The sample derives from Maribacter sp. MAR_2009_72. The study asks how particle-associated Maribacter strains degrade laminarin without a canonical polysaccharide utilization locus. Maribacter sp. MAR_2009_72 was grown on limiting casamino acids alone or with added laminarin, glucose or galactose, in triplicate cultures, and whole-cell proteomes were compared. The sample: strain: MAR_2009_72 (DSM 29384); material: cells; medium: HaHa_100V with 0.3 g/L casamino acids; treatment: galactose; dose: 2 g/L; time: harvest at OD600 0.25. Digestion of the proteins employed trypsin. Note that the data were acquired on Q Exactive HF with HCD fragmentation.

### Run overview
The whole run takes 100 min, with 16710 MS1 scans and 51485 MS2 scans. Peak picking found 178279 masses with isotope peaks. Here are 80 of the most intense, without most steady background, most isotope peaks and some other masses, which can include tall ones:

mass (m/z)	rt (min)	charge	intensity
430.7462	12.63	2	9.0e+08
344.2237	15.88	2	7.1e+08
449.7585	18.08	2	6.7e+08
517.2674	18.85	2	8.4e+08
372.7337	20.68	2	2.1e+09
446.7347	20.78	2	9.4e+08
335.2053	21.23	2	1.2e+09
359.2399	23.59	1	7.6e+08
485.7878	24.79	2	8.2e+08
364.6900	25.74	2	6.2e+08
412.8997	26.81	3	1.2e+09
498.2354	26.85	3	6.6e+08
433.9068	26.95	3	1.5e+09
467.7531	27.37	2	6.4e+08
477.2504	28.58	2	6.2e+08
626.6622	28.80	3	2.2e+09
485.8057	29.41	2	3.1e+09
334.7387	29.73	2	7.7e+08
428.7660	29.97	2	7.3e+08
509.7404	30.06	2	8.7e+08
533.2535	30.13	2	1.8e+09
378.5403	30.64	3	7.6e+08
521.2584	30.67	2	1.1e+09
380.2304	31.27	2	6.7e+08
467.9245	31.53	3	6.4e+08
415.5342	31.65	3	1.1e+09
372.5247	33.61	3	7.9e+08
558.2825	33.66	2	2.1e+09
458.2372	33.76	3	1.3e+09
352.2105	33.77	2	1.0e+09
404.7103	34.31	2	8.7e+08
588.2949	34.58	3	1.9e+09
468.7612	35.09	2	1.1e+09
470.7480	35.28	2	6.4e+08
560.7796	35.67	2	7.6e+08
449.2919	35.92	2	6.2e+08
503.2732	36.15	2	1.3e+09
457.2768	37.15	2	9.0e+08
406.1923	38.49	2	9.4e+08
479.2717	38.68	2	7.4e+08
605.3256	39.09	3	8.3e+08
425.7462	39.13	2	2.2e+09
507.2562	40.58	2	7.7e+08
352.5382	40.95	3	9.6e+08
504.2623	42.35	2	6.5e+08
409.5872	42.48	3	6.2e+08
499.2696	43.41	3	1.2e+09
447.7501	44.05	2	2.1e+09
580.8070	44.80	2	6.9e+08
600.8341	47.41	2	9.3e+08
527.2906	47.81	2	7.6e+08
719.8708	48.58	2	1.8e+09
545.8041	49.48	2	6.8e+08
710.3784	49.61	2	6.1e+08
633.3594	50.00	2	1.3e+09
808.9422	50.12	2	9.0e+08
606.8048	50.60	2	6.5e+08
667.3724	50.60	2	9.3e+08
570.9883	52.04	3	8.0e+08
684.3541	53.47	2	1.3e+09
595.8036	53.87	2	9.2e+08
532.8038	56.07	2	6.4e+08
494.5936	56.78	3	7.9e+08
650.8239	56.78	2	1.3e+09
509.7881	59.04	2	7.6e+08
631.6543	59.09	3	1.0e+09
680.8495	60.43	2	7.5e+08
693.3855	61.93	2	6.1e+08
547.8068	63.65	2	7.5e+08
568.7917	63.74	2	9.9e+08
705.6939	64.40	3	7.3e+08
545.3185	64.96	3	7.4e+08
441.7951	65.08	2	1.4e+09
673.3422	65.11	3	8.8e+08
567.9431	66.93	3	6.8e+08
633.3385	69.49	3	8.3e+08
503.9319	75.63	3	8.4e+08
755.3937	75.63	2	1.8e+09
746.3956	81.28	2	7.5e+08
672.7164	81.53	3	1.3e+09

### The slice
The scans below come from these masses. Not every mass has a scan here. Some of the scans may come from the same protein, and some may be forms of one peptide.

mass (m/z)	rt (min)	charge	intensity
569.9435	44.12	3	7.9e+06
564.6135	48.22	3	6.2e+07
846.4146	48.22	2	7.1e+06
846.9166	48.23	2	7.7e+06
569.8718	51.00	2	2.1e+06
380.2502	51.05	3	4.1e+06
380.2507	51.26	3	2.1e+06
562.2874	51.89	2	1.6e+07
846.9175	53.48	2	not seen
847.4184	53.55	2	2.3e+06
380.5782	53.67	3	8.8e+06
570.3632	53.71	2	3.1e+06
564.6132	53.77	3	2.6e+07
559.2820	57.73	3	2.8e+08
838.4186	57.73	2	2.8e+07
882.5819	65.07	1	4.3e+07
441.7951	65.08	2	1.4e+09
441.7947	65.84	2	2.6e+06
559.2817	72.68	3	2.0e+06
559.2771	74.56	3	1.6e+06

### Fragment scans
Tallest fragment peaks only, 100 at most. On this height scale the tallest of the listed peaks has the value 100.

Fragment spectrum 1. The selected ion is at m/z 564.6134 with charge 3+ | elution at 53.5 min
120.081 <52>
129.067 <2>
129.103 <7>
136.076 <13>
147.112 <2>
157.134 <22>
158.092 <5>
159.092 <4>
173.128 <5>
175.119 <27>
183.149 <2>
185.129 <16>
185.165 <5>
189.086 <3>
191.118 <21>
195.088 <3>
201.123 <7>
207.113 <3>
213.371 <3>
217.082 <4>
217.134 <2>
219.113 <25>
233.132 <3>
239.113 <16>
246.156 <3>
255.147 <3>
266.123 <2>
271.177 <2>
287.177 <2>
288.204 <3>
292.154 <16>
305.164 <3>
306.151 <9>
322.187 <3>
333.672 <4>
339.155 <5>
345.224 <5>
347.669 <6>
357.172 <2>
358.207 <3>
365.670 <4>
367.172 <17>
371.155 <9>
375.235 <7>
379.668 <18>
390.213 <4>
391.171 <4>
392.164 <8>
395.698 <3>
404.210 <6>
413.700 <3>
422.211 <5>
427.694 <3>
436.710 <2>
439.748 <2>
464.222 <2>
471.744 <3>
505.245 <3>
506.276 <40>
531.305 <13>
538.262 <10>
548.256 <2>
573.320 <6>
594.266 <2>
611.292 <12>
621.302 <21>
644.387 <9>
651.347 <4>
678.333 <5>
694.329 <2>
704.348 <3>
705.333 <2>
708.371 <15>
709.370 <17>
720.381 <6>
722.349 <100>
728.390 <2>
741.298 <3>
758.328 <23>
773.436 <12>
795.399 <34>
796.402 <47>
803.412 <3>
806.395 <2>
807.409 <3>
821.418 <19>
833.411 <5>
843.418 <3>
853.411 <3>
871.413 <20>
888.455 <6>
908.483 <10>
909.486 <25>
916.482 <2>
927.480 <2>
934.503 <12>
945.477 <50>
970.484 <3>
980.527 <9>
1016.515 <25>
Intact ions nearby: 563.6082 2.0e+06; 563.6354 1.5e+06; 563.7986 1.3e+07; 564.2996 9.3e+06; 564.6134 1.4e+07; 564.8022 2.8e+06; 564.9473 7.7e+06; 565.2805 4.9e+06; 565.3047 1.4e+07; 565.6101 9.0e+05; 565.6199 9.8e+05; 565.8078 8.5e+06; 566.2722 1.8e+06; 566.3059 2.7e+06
Identified fragments:
mz,ion
175.119,y(1)
288.204,y(2)
375.235,y(3)
506.276,y(4)
621.302,y(5)
722.349,y(6)
821.418,y(7)
934.503,y(8)
239.113,b(2)
367.172,b(3)
464.222,b(4)
611.292,b(5)
306.151,b(5)²⁺
758.328,b(6)
379.668,b(6)²⁺
871.413,b(7)
970.484,b(8)
158.092,y(1)-NH3
271.177,y(2)-NH3
358.207,y(3)-NH3
803.412,y(7)-H2O
916.482,y(8)-H2O
594.266,b(5)-NH3
694.329,b(6)-CH4SO
741.298,b(6)-NH3
371.155,b(6)-NH3²⁺
807.409,b(7)-CH4SO
427.694,b(7)-NH3²⁺
843.418,a(7)
173.128,internal VT-CO
189.086,internal TD-CO
201.123,internal VT
217.082,internal TD
266.123,internal HQ
392.164,internal PFM(ox)
505.245,internal PFM(ox)L
120.081,imm(F)
First choice: THQPFM(ox)LVTDMSLR, probability 0.99
Apparently also in the isolation window: LAGDELWVAR/2 at m/z 565.30, with b(2) 185.129, y(2) 246.156, y(3) 345.224, y(4) 531.305, y(5) 644.387, y(7) 888.455, y(8) 945.477, y(9) 1016.515

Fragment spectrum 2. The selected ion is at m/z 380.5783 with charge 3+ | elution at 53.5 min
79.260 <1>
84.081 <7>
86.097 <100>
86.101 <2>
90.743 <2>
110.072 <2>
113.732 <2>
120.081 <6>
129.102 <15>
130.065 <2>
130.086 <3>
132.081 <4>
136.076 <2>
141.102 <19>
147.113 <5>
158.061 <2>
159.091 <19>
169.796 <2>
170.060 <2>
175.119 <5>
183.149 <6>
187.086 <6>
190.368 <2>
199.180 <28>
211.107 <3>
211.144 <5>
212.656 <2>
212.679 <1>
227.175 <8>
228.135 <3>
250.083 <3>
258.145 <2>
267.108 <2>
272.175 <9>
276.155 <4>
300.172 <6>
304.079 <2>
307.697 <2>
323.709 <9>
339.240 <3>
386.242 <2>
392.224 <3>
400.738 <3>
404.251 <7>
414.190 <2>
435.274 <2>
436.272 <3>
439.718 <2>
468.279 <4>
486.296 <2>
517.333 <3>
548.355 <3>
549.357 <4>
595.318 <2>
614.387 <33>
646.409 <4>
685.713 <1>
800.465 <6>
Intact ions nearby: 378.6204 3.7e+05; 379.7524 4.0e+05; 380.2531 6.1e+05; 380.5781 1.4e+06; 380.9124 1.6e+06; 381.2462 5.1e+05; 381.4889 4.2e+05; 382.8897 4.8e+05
Identified fragments:
mz,ion
147.113,y(1)
276.155,y(2)
404.251,y(3)
517.333,y(4)
614.387,y(5)
307.697,y(5)²⁺
800.465,y(6)
400.738,y(6)²⁺
227.175,b(2)
129.102,y(1)-H2O
130.086,y(1)-NH3
258.145,y(2)-H2O
386.242,y(3)-H2O
392.224,y(6)-NH3²⁺
199.180,a(2)
183.149,internal PI-CO
211.144,internal PI
272.175,internal LW-CO
300.172,internal LW
339.240,internal PIK
468.279,internal PIKQ(deam)
84.081,imm(K-NH3)
86.097,imm(L/I)
159.091,imm(W)
First choice: LLLWPIKQ(deam)K, probability 0.99

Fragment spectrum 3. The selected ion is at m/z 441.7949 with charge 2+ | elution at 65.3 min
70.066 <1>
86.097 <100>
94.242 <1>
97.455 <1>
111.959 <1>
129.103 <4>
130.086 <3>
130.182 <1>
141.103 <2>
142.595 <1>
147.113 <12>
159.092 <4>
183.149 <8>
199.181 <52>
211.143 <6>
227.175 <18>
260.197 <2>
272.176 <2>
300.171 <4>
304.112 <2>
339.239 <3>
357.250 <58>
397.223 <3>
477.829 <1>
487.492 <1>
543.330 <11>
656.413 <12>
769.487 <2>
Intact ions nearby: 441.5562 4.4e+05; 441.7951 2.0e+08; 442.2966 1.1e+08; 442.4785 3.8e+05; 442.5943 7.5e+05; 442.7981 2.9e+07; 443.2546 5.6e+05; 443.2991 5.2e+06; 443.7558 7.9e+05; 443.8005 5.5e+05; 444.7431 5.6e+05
Against scan 2, the neutral mass is about 257.14 Da lighter. Recurring here: scan 2's b(2) and y(1). Shifted by that mass: scan 2's y(4) to 260.197 (y(2) here), y(5) to 357.250 (y(3) here), y(6) to 543.330 (y(4) here).
Identified fragments:
mz,ion
147.113,y(1)
260.197,y(2)
357.250,y(3)
543.330,y(4)
656.413,y(5)
227.175,b(2)
129.103,y(1)-H2O
130.086,y(1)-NH3
339.239,y(3)-H2O
199.181,a(2)
183.149,internal PI-CO
211.143,internal PI
272.176,internal LW-CO
300.171,internal LW
397.223,internal LWP
70.066,imm(P)
86.097,imm(L/I)
159.092,imm(W)
First choice: LLLWPIK, probability 0.99

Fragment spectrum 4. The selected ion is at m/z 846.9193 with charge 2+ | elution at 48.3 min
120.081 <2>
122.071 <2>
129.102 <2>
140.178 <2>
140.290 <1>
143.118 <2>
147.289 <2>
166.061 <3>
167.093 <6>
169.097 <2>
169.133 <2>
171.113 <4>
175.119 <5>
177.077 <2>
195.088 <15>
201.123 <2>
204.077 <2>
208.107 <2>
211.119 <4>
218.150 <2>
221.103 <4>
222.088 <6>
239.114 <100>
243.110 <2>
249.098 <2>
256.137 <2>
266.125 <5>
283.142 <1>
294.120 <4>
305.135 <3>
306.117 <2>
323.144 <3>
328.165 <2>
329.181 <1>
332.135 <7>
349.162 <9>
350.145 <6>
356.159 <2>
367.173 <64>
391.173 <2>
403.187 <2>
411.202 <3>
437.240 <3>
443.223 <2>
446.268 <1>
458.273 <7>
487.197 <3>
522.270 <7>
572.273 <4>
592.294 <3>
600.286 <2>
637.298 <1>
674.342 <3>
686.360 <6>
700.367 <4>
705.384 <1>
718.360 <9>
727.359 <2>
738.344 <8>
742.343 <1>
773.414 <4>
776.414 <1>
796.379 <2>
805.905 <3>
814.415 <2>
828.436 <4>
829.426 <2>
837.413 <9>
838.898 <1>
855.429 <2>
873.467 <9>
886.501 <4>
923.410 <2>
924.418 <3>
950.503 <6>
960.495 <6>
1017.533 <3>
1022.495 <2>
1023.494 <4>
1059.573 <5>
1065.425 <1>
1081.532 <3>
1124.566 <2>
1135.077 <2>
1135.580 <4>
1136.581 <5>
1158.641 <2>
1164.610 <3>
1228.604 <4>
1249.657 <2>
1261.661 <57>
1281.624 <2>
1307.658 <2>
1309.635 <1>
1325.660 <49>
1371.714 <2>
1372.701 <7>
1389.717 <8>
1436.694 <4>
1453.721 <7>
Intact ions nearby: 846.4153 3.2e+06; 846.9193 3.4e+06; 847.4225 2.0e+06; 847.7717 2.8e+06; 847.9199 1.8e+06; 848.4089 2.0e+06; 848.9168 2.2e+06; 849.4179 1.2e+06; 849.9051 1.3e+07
Identified fragments:
mz,ion
175.119,y(1)
522.270,y(4)
637.298,y(5)
738.344,y(6)
837.413,y(7)
950.503,y(8)
1081.532,y(9)
1228.604,y(10)
1325.660,y(11)
1453.721,y(12)
727.359,y(12)²⁺
239.114,b(2)
367.173,b(3)
742.343,b(6)
855.429,b(7)
458.273,y(4)-CH4SO
773.414,y(7)-CH4SO
886.501,y(8)-CH4SO
1017.533,y(9)-CH4SO
1164.610,y(10)-CH4SO
1261.661,y(11)-CH4SO
1307.658,y(11)-H2O
1389.717,y(12)-CH4SO
1436.694,y(12)-NH3
718.360,y(12)-H2O²⁺
221.103,b(2)-H2O
349.162,b(3)-H2O
350.145,b(3)-NH3
211.119,a(2)
814.415,precursor-CH4SO²⁺
201.123,internal VT
266.125,internal HQ
120.081,imm(F)
First choice: THQPFMLVTDM(ox)SLR as its M+1 isotope, probability 0.99

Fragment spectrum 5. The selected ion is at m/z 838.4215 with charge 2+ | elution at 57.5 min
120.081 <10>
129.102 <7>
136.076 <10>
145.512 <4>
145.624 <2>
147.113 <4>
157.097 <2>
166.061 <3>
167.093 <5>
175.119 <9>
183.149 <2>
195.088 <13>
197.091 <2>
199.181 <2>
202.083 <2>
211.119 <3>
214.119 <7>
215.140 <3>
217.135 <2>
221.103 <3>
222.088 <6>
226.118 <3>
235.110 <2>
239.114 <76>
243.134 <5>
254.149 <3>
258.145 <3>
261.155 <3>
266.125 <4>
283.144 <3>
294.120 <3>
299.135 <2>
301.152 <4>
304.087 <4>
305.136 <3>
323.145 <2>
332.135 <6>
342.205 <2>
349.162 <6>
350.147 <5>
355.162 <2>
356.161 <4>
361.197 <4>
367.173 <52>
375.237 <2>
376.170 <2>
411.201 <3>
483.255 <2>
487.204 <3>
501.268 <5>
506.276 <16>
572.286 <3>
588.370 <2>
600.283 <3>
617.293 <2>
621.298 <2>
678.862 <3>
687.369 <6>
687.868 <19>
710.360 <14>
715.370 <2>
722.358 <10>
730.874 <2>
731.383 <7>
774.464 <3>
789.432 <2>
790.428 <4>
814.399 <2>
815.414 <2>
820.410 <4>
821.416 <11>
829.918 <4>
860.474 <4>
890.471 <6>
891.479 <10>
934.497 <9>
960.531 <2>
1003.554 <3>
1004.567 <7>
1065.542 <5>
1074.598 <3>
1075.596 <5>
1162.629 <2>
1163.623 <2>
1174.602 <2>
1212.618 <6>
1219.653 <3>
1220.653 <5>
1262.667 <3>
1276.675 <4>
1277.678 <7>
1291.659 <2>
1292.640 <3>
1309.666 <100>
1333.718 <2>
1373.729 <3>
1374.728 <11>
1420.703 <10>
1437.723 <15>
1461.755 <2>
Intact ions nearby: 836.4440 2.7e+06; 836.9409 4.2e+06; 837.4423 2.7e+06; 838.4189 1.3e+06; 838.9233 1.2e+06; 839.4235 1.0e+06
Compared with scan 1, the neutral mass is about 15.99 Da lighter. Shared peaks include scan 1's b(3), y(1), y(3), y(4), y(5), y(6), y(7) and y(8).
Identified fragments:
mz,ion
175.119,y(1)
375.237,y(3)
506.276,y(4)
621.298,y(5)
722.358,y(6)
821.416,y(7)
934.497,y(8)
1065.542,y(9)
1212.618,y(10)
1309.666,y(11)
1437.723,y(12)
239.114,b(2)
367.173,b(3)
1291.659,y(11)-H2O
1292.640,y(11)-NH3
1420.703,y(12)-NH3
710.360,y(12)-H2O²⁺
221.103,b(2)-H2O
349.162,b(3)-H2O
350.147,b(3)-NH3
211.119,a(2)
226.118,internal QP
266.125,internal HQ
376.170,internal PFM
120.081,imm(F)
First choice: THQPFMLVTDMSLR, probability 0.99
Apparently also in the isolation window: VNSPGGSALTSDIIWR/2 at m/z 836.94, with b(2) 214.119, b(3) 301.152, y(2) 361.197, y(6) 789.432, y(7) 890.471, y(8) 1003.554, y(9) 1074.598

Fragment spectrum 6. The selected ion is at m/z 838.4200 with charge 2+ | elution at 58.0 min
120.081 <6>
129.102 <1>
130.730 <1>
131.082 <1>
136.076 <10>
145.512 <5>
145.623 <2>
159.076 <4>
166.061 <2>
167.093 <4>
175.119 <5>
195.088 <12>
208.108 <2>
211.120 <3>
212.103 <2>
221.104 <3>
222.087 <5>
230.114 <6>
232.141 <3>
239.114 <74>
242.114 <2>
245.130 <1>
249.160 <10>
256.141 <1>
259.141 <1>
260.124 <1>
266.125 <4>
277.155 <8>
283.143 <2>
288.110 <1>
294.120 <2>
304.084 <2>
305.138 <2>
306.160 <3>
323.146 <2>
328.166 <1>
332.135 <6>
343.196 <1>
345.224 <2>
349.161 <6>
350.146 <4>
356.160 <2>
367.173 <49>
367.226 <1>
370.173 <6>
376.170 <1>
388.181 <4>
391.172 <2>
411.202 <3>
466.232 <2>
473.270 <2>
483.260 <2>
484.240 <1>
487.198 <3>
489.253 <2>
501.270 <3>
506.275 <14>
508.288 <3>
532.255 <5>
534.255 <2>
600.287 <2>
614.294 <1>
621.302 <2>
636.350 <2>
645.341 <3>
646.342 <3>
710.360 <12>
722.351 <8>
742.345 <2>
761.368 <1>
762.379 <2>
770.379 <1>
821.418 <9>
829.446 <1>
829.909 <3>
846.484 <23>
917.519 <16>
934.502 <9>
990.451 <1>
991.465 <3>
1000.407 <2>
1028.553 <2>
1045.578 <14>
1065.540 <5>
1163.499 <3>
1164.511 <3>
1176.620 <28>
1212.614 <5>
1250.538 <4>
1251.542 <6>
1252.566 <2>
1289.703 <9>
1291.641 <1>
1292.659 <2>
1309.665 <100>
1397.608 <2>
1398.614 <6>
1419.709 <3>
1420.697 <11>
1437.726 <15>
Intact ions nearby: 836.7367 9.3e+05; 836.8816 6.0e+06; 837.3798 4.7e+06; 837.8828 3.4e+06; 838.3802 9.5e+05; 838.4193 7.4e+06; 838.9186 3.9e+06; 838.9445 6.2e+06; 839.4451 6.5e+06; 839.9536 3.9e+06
Same precursor as scan 5. Shared peaks include that scan's y(5), y(6), y(7), y(8), y(9), y(10), y(11) and y(12).
Identified fragments:
mz,ion
175.119,y(1)
506.275,y(4)
621.302,y(5)
722.351,y(6)
821.418,y(7)
934.502,y(8)
1065.540,y(9)
1212.614,y(10)
1309.665,y(11)
1437.726,y(12)
239.114,b(2)
367.173,b(3)
489.253,y(4)-NH3
1419.709,y(12)-H2O
1420.697,y(12)-NH3
710.360,y(12)-H2O²⁺
221.104,b(2)-H2O
349.161,b(3)-H2O
350.146,b(3)-NH3
211.120,a(2)
829.909,precursor-NH3²⁺
245.130,internal PF
266.125,internal HQ
376.170,internal PFM
120.081,imm(F)
First choice: THQPFMLVTDMSLR, probability 0.99
Apparently also in the isolation window: SATQIMQAPIQYLGR/2 at m/z 838.94, with b(2) 159.076, y(2) 232.141, b(3) 260.124, y(3) 345.224, b(4) 388.181, b(5) 501.270, y(4) 508.288, y(5) 636.350, y(7) 846.484, y(8) 917.519, y(9) 1045.578, y(10) 1176.620, y(11) 1289.703

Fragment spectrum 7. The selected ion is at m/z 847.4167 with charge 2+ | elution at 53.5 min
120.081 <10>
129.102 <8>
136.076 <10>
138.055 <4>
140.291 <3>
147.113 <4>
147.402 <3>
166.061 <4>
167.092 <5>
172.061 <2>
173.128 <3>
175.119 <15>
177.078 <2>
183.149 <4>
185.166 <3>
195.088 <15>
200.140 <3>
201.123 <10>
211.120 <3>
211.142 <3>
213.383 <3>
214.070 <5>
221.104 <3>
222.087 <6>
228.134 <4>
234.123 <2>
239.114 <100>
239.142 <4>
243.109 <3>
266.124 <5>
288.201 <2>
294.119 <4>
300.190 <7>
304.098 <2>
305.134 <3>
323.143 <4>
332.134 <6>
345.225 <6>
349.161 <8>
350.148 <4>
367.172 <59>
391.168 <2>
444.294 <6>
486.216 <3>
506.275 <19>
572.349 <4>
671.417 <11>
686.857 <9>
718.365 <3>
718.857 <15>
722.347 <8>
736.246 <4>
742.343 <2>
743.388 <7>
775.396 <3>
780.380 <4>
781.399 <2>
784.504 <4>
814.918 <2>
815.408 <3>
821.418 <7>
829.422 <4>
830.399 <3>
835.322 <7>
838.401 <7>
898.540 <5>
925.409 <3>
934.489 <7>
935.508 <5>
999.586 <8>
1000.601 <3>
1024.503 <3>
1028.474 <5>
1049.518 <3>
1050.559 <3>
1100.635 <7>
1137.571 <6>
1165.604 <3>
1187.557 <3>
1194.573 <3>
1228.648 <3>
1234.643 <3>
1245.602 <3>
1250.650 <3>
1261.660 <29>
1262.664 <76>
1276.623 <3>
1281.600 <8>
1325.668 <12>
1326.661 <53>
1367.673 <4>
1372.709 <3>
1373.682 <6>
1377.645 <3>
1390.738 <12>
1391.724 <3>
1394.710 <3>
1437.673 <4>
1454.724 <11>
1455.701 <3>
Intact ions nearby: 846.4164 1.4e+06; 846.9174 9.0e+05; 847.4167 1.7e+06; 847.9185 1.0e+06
Identified fragments:
mz,ion
175.119,y(1)
288.201,y(2)
506.275,y(4)
722.347,y(6)
821.418,y(7)
1325.668,y(11)
239.114,b(2)
367.172,b(3)
1261.660,y(11)-CH4SO
221.104,b(2)-H2O
349.161,b(3)-H2O
350.148,b(3)-NH3
211.120,a(2)
120.081,imm(F)
1262.664,y(11)-CH4SO M+1
1326.661,y(11) M+1
First choice: THQPFM(ox)LVTDMSLR as its M+2 isotope, probability 0.99

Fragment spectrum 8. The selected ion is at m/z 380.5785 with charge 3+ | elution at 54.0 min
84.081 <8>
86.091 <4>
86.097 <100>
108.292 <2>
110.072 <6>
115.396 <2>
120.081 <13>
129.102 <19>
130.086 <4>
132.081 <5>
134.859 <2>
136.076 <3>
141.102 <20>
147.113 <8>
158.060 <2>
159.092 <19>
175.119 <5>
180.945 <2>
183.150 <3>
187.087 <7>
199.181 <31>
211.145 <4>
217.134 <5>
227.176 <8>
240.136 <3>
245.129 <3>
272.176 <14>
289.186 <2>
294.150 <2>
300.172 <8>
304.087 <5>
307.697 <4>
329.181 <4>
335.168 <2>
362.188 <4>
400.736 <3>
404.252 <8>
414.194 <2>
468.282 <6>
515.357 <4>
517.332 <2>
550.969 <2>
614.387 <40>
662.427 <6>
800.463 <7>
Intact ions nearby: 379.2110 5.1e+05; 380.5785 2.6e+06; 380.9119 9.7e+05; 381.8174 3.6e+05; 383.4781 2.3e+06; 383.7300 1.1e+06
The same precursor as scan 2. Shared peaks include that scan's b(2), y(1), y(3), y(4), y(5), y(5)²⁺, y(6) and y(6)²⁺.
Identified fragments:
mz,ion
147.113,y(1)
404.252,y(3)
517.332,y(4)
614.387,y(5)
307.697,y(5)²⁺
800.463,y(6)
400.736,y(6)²⁺
227.176,b(2)
129.102,y(1)-H2O
130.086,y(1)-NH3
199.181,a(2)
183.150,internal PI-CO
211.145,internal PI
272.176,internal LW-CO
300.172,internal LW
468.282,internal PIKQ(deam)
84.081,imm(K-NH3)
86.097,imm(L/I)
159.092,imm(W)
First choice: LLLWPIKQ(deam)K, probability 0.98

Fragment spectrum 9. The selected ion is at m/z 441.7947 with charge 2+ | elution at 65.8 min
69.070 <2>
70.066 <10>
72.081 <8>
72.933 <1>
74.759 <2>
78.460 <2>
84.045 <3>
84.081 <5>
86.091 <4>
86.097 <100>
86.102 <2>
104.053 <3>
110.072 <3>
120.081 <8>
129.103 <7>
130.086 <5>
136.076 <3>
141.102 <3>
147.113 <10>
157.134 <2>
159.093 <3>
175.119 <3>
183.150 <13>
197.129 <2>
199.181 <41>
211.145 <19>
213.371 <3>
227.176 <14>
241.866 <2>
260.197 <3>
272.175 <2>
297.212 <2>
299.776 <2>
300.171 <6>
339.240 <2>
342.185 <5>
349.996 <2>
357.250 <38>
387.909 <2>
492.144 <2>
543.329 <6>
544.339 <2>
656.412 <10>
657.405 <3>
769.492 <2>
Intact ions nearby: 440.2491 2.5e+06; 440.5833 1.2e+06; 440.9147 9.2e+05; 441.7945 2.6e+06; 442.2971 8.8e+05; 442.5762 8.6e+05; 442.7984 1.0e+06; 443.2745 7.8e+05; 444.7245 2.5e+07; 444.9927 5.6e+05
The same precursor as scan 3. The peaks in common include that scan's b(2), y(1), y(2), y(3), y(4) and y(5).
Identified fragments:
mz,ion
147.113,y(1)
260.197,y(2)
357.250,y(3)
543.329,y(4)
656.412,y(5)
769.492,y(6)
227.176,b(2)
129.103,y(1)-H2O
130.086,y(1)-NH3
339.240,y(3)-H2O
199.181,a(2)
183.150,internal PI-CO
211.145,internal PI
272.175,internal LW-CO
300.171,internal LW
70.066,imm(P)
84.081,imm(K-NH3)
86.097,imm(L/I)
159.093,imm(W)
First choice: LLLWPIK, probability 0.99

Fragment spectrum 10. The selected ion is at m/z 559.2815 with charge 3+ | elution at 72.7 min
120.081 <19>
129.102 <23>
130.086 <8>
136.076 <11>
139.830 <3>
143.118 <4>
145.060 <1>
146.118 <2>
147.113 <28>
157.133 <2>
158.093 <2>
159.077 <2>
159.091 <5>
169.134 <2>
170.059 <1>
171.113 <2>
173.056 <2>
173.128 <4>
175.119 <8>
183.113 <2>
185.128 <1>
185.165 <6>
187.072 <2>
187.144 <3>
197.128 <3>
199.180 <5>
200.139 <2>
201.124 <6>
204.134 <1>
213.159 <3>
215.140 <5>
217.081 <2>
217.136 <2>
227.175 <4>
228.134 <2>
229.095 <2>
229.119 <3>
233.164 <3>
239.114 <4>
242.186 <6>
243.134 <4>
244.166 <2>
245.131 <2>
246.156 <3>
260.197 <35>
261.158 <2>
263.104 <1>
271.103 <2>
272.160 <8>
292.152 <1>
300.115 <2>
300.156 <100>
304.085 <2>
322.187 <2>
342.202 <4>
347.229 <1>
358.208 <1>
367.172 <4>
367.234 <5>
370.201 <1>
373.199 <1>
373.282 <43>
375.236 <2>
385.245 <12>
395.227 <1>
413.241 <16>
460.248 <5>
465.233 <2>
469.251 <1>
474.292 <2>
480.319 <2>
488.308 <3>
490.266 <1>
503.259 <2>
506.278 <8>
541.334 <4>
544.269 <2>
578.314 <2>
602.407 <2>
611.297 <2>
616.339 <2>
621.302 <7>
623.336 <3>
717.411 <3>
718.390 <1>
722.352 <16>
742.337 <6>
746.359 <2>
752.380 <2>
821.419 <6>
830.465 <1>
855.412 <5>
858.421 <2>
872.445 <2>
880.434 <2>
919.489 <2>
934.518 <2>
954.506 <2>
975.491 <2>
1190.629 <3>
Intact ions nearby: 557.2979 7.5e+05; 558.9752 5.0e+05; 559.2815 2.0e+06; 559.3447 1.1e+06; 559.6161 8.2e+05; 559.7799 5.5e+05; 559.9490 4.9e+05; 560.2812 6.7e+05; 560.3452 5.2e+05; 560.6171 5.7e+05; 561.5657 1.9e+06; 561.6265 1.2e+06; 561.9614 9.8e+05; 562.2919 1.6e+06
Same neutral mass as scan 6, at another charge, but 15 min later. The peaks in common include that scan's b(2), b(3), y(1), y(4), y(5), y(6), y(7) and y(8).
Identified fragments:
mz,ion
175.119,y(1)
375.236,y(3)
506.278,y(4)
621.302,y(5)
722.352,y(6)
821.419,y(7)
934.518,y(8)
239.114,b(2)
367.172,b(3)
611.297,b(5)
742.337,b(6)
855.412,b(7)
158.093,y(1)-NH3
358.208,y(3)-NH3
245.131,y(4)-NH3²⁺
120.081,imm(F)
First choice: THQPFMLVTDMSLR, probability 0.99

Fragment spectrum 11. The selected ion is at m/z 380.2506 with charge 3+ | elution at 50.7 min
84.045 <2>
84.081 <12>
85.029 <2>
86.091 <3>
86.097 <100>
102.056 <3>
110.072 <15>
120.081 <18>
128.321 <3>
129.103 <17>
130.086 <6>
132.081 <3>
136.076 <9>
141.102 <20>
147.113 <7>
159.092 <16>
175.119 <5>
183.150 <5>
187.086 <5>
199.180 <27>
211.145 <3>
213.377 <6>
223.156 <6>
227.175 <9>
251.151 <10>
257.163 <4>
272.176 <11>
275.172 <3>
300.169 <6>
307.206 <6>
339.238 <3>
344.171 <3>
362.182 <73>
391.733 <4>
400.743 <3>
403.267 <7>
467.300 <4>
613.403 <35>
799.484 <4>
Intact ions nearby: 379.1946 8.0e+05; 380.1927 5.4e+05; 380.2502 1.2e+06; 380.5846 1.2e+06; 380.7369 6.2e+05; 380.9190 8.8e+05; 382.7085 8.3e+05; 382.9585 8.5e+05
Compared with scan 2, the neutral mass is about 0.98 Da lighter. Shared peaks include that scan's b(2) and y(1). Shifted by that mass, divided by the ion's charge: that scan's y(2) to 275.172, y(3) to 403.267, y(5) to 613.403, y(5)²⁺ to 307.206, y(6) to 799.484.
Identified fragments:
mz,ion
147.113,y(1)
275.172,y(2)
403.267,y(3)
613.403,y(5)
307.206,y(5)²⁺
799.484,y(6)
227.175,b(2)
129.103,y(1)-H2O
130.086,y(1)-NH3
257.163,y(2)-H2O
391.733,y(6)-NH3²⁺
199.180,a(2)
183.150,internal PI-CO
211.145,internal PI
272.176,internal LW-CO
300.169,internal LW
339.238,internal PIK
467.300,internal PIKQ
84.045,imm(Q-NH3)
84.081,imm(K-NH3)
86.097,imm(L/I)
159.092,imm(W)
First choice: LLLWPIKQK, probability 0.99

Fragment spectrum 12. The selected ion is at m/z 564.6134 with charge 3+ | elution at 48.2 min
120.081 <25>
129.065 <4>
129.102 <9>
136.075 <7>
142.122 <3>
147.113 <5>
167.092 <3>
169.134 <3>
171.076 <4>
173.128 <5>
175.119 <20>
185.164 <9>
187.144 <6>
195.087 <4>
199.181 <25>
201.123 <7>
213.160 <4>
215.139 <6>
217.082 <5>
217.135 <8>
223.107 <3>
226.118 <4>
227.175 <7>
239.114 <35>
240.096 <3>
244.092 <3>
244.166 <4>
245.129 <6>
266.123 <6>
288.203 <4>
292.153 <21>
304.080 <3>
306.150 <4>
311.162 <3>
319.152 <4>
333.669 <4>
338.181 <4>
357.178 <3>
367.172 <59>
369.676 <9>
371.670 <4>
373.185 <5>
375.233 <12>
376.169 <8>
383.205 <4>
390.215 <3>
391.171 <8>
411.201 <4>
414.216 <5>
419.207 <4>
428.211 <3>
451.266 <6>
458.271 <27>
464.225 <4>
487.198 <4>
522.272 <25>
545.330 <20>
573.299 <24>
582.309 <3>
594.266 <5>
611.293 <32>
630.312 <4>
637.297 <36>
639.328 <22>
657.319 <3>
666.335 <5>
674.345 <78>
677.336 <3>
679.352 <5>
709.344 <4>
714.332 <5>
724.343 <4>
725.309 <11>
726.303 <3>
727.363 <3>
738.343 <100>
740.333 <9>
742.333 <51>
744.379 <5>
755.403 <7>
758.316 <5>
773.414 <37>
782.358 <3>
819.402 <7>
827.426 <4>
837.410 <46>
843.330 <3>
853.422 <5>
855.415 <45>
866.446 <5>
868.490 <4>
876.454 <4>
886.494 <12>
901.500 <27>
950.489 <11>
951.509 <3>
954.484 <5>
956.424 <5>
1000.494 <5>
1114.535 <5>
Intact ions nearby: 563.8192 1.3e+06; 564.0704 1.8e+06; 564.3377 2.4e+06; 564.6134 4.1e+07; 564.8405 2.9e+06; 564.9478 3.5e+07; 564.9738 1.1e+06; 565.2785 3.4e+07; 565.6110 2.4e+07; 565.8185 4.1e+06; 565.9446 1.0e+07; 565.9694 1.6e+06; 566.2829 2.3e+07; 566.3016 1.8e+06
Same precursor as scan 1, but 5 min earlier. A modification may sit on another residue here, which would move the fragments between the two sites. Shared peaks include that scan's b(2), b(3), b(4), b(5), b(5)²⁺, y(1), y(2) and y(3).
Identified fragments:
mz,ion
175.119,y(1)
288.203,y(2)
375.233,y(3)
522.272,y(4)
637.297,y(5)
319.152,y(5)²⁺
738.343,y(6)
369.676,y(6)²⁺
837.410,y(7)
419.207,y(7)²⁺
950.489,y(8)
727.363,y(12)²⁺
239.114,b(2)
367.172,b(3)
464.225,b(4)
611.293,b(5)
306.150,b(5)²⁺
742.333,b(6)
371.670,b(6)²⁺
855.415,b(7)
428.211,b(7)²⁺
954.484,b(8)
458.271,y(4)-CH4SO
573.299,y(5)-CH4SO
674.345,y(6)-CH4SO
773.414,y(7)-CH4SO
819.402,y(7)-H2O
886.494,y(8)-CH4SO
594.266,b(5)-NH3
725.309,b(6)-NH3
827.426,a(7)
173.128,internal VT-CO
185.164,internal LV-CO
201.123,internal VT
213.160,internal LV
217.082,internal TD
217.135,internal PF-CO
226.118,internal QP
245.129,internal PF
266.123,internal HQ
373.185,internal QPF
376.169,internal PFM
120.081,imm(F)
First choice: THQPFMLVTDM(ox)SLR, probability 0.99
Apparently also in the isolation window: LTNNHNFDVGMLYR/3 at m/z 565.28, with b(2) 215.139, y(2) 338.181, y(3) 451.266, y(4) 582.309, y(5) 639.328, y(7) 853.422, b(8) 956.424, y(8) 1000.494, y(9) 1114.535

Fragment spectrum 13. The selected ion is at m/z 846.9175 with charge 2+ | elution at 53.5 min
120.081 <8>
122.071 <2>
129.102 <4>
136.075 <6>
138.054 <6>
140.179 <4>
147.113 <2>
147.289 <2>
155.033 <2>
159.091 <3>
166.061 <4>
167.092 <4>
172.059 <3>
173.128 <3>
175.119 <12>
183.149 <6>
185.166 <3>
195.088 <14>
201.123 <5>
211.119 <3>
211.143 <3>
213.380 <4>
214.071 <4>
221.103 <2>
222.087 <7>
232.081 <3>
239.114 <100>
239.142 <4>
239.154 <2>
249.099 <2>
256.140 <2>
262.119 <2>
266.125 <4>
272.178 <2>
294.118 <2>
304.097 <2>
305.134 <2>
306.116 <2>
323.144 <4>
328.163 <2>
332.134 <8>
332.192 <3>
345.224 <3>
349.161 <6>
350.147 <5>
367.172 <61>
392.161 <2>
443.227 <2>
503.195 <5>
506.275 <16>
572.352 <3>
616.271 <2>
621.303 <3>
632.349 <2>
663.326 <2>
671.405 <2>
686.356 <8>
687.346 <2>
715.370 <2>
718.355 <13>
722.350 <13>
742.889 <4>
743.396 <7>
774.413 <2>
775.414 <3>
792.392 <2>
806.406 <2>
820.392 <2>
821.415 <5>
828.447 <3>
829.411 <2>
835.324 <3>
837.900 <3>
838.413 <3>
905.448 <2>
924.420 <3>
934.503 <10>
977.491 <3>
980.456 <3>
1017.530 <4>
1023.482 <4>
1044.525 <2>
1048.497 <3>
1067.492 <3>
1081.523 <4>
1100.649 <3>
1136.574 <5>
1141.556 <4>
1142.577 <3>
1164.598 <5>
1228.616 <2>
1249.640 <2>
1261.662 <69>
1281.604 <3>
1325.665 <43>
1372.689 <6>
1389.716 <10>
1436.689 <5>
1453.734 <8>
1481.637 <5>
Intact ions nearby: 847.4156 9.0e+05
Identified fragments:
mz,ion
175.119,y(1)
506.275,y(4)
621.303,y(5)
722.350,y(6)
821.415,y(7)
934.503,y(8)
1228.616,y(10)
1325.665,y(11)
239.114,b(2)
367.172,b(3)
1261.662,y(11)-CH4SO
1389.716,y(12)-CH4SO
1436.689,y(12)-NH3
718.355,y(12)-H2O²⁺
221.103,b(2)-H2O
349.161,b(3)-H2O
350.147,b(3)-NH3
211.119,a(2)
837.900,precursor-NH3²⁺
173.128,internal VT-CO
201.123,internal VT
266.125,internal HQ
392.161,internal PFM(ox)
120.081,imm(F)
First choice: THQPFM(ox)LVTDMSLR as its M+1 isotope, probability 0.99

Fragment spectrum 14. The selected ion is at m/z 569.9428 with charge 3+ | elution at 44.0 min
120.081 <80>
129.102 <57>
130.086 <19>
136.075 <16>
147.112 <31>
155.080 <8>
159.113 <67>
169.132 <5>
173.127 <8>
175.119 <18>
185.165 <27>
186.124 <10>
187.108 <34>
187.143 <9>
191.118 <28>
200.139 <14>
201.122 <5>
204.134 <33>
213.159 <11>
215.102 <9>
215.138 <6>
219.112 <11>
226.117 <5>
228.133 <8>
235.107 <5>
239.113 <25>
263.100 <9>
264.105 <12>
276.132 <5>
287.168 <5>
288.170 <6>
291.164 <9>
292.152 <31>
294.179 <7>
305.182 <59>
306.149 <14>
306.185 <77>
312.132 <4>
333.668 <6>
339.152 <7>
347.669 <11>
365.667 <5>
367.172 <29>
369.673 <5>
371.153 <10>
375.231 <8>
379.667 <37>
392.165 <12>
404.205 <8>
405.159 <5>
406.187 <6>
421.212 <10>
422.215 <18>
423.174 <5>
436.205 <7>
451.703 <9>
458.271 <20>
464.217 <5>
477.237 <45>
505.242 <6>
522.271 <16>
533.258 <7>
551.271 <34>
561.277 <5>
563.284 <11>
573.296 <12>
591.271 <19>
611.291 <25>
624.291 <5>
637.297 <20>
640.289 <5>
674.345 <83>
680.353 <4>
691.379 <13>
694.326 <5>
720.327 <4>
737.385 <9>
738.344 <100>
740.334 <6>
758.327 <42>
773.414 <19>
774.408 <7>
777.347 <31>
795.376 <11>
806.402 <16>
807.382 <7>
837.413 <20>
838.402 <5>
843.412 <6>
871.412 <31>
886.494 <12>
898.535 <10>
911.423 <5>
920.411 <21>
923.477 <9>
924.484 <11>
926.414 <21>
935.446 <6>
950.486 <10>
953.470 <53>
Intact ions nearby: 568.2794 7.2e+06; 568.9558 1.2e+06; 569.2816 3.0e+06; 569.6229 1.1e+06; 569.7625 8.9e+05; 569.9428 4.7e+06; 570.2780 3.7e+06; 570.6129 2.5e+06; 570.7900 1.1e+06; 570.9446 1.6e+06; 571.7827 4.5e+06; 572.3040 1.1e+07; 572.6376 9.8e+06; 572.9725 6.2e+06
Against scan 1, this peptide measures about 15.99 Da heavier. Shared peaks include scan 1's b(3), b(5), b(5)²⁺, b(6), b(6)²⁺, b(7), y(1) and y(3). Shifted by that mass: that scan's y(4) to 522.271, y(5) to 637.297, y(6) to 738.344, y(7) to 837.413, y(8) to 950.486.
Identified fragments:
mz,ion
175.119,y(1)
375.231,y(3)
522.271,y(4)
637.297,y(5)
738.344,y(6)
369.673,y(6)²⁺
837.413,y(7)
950.486,y(8)
239.113,b(2)
367.172,b(3)
611.291,b(5)
306.149,b(5)²⁺
758.327,b(6)
379.667,b(6)²⁺
871.412,b(7)
436.205,b(7)²⁺
458.271,y(4)-CH4SO
505.242,y(4)-NH3
573.296,y(5)-CH4SO
674.345,y(6)-CH4SO
720.327,y(6)-H2O
773.414,y(7)-CH4SO
886.494,y(8)-CH4SO
795.376,y(13)-NH3²⁺
694.326,b(6)-CH4SO
371.153,b(6)-NH3²⁺
843.412,a(7)
392.165,internal PFM(ox)
120.081,imm(F)
First choice: THQPFM(ox)LVTDM(ox)SLR, probability 0.99

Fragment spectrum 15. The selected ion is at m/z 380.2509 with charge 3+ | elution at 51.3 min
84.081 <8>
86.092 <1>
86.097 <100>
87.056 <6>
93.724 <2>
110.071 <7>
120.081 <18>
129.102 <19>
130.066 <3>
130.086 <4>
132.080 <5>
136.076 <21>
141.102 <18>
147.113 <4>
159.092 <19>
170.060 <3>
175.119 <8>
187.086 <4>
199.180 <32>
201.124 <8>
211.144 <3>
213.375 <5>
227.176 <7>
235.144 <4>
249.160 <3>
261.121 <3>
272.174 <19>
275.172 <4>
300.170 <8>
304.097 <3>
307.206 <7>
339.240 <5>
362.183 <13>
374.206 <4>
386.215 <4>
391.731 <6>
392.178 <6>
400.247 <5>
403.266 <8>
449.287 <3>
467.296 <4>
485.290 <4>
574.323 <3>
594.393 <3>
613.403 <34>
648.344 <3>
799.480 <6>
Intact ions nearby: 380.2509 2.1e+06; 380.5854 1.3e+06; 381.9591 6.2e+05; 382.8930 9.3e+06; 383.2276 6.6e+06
The same precursor as scan 11. The peaks in common include that scan's b(2), y(1), y(2), y(3), y(5), y(5)²⁺ and y(6).
Identified fragments:
mz,ion
147.113,y(1)
275.172,y(2)
403.266,y(3)
613.403,y(5)
307.206,y(5)²⁺
799.480,y(6)
400.247,y(6)²⁺
227.176,b(2)
129.102,y(1)-H2O
130.086,y(1)-NH3
391.731,y(6)-NH3²⁺
199.180,a(2)
211.144,internal PI
272.174,internal LW-CO
300.170,internal LW
339.240,internal PIK
467.296,internal PIKQ
84.081,imm(K-NH3)
86.097,imm(L/I)
159.092,imm(W)
First choice: LLLWPIKQK, probability 0.99

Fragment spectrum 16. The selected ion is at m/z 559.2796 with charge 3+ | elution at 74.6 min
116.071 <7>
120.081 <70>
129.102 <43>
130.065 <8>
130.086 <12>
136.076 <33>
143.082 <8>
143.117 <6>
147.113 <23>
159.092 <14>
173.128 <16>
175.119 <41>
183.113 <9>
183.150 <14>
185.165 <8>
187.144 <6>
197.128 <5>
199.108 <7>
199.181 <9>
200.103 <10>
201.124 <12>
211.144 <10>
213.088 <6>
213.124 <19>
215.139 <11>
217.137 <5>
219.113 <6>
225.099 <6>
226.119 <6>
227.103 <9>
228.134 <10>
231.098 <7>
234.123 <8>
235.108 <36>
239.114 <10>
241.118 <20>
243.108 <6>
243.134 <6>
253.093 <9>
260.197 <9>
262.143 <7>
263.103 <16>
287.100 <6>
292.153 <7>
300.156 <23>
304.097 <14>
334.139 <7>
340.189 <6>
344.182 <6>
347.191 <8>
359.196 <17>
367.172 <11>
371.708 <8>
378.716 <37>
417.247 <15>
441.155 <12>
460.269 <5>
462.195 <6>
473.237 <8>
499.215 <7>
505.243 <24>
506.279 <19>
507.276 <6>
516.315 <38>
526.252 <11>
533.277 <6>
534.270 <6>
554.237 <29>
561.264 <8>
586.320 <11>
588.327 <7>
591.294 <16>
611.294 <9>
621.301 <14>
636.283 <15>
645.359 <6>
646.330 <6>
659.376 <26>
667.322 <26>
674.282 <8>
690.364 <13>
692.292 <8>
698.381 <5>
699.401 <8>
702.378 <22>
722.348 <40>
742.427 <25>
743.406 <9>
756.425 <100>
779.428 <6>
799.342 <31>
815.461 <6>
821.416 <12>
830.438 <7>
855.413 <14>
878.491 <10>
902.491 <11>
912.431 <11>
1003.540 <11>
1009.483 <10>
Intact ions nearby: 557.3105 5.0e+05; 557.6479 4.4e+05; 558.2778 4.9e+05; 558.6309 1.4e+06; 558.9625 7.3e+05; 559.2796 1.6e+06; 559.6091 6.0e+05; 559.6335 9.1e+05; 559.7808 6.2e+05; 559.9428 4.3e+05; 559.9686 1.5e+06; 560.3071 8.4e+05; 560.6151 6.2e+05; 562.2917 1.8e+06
Same precursor as scan 10, but 2 min later. The peaks in common include scan 10's b(3), b(5), b(7), y(1), y(4), y(5), y(6) and y(7).
Identified fragments:
mz,ion
175.119,y(1)
506.279,y(4)
621.301,y(5)
722.348,y(6)
821.416,y(7)
533.277,y(9)²⁺
239.114,b(2)
367.172,b(3)
611.294,b(5)
855.413,b(7)
646.330,y(11)-H2O²⁺
120.081,imm(F)
First choice: THQPFMLVTDMSLR, probability 0.99

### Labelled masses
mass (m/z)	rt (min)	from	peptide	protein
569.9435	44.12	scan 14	THQPFM(ox)LVTDM(ox)SLR	katG
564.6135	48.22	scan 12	THQPFMLVTDM(ox)SLR	katG
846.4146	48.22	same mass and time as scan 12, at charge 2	THQPFMLVTDM(ox)SLR	katG
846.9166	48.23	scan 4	THQPFMLVTDM(ox)SLR as its M+1 isotope	katG
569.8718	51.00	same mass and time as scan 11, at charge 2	LLLWPIKQK	katG
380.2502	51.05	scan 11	LLLWPIKQK	katG
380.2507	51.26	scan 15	LLLWPIKQK	katG
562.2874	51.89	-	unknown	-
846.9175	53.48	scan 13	THQPFM(ox)LVTDMSLR as its M+1 isotope	katG
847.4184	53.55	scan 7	THQPFM(ox)LVTDMSLR as its M+2 isotope	katG
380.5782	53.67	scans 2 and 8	LLLWPIKQ(deam)K	katG
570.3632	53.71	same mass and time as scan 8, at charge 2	LLLWPIKQ(deam)K	katG
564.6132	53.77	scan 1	THQPFM(ox)LVTDMSLR	katG
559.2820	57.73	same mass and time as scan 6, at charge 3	THQPFMLVTDMSLR	katG
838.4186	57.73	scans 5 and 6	THQPFMLVTDMSLR	katG
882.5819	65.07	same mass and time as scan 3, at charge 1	LLLWPIK	katG
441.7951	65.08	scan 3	LLLWPIK	katG
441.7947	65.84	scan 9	LLLWPIK	katG
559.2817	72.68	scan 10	THQPFMLVTDMSLR	katG
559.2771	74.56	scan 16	THQPFMLVTDMSLR	katG

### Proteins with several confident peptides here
- Scans 1, 2, 3, 4, 5, 6, 7, 8, 9, 10, 11, 12, 13, 14, 15 and 16: 3 peptides of Catalase-peroxidase (katG, A0ABY0UX98, Maribacter dokdonensis). These scans cover residues 149-157 and 380-393 of its 748 residues.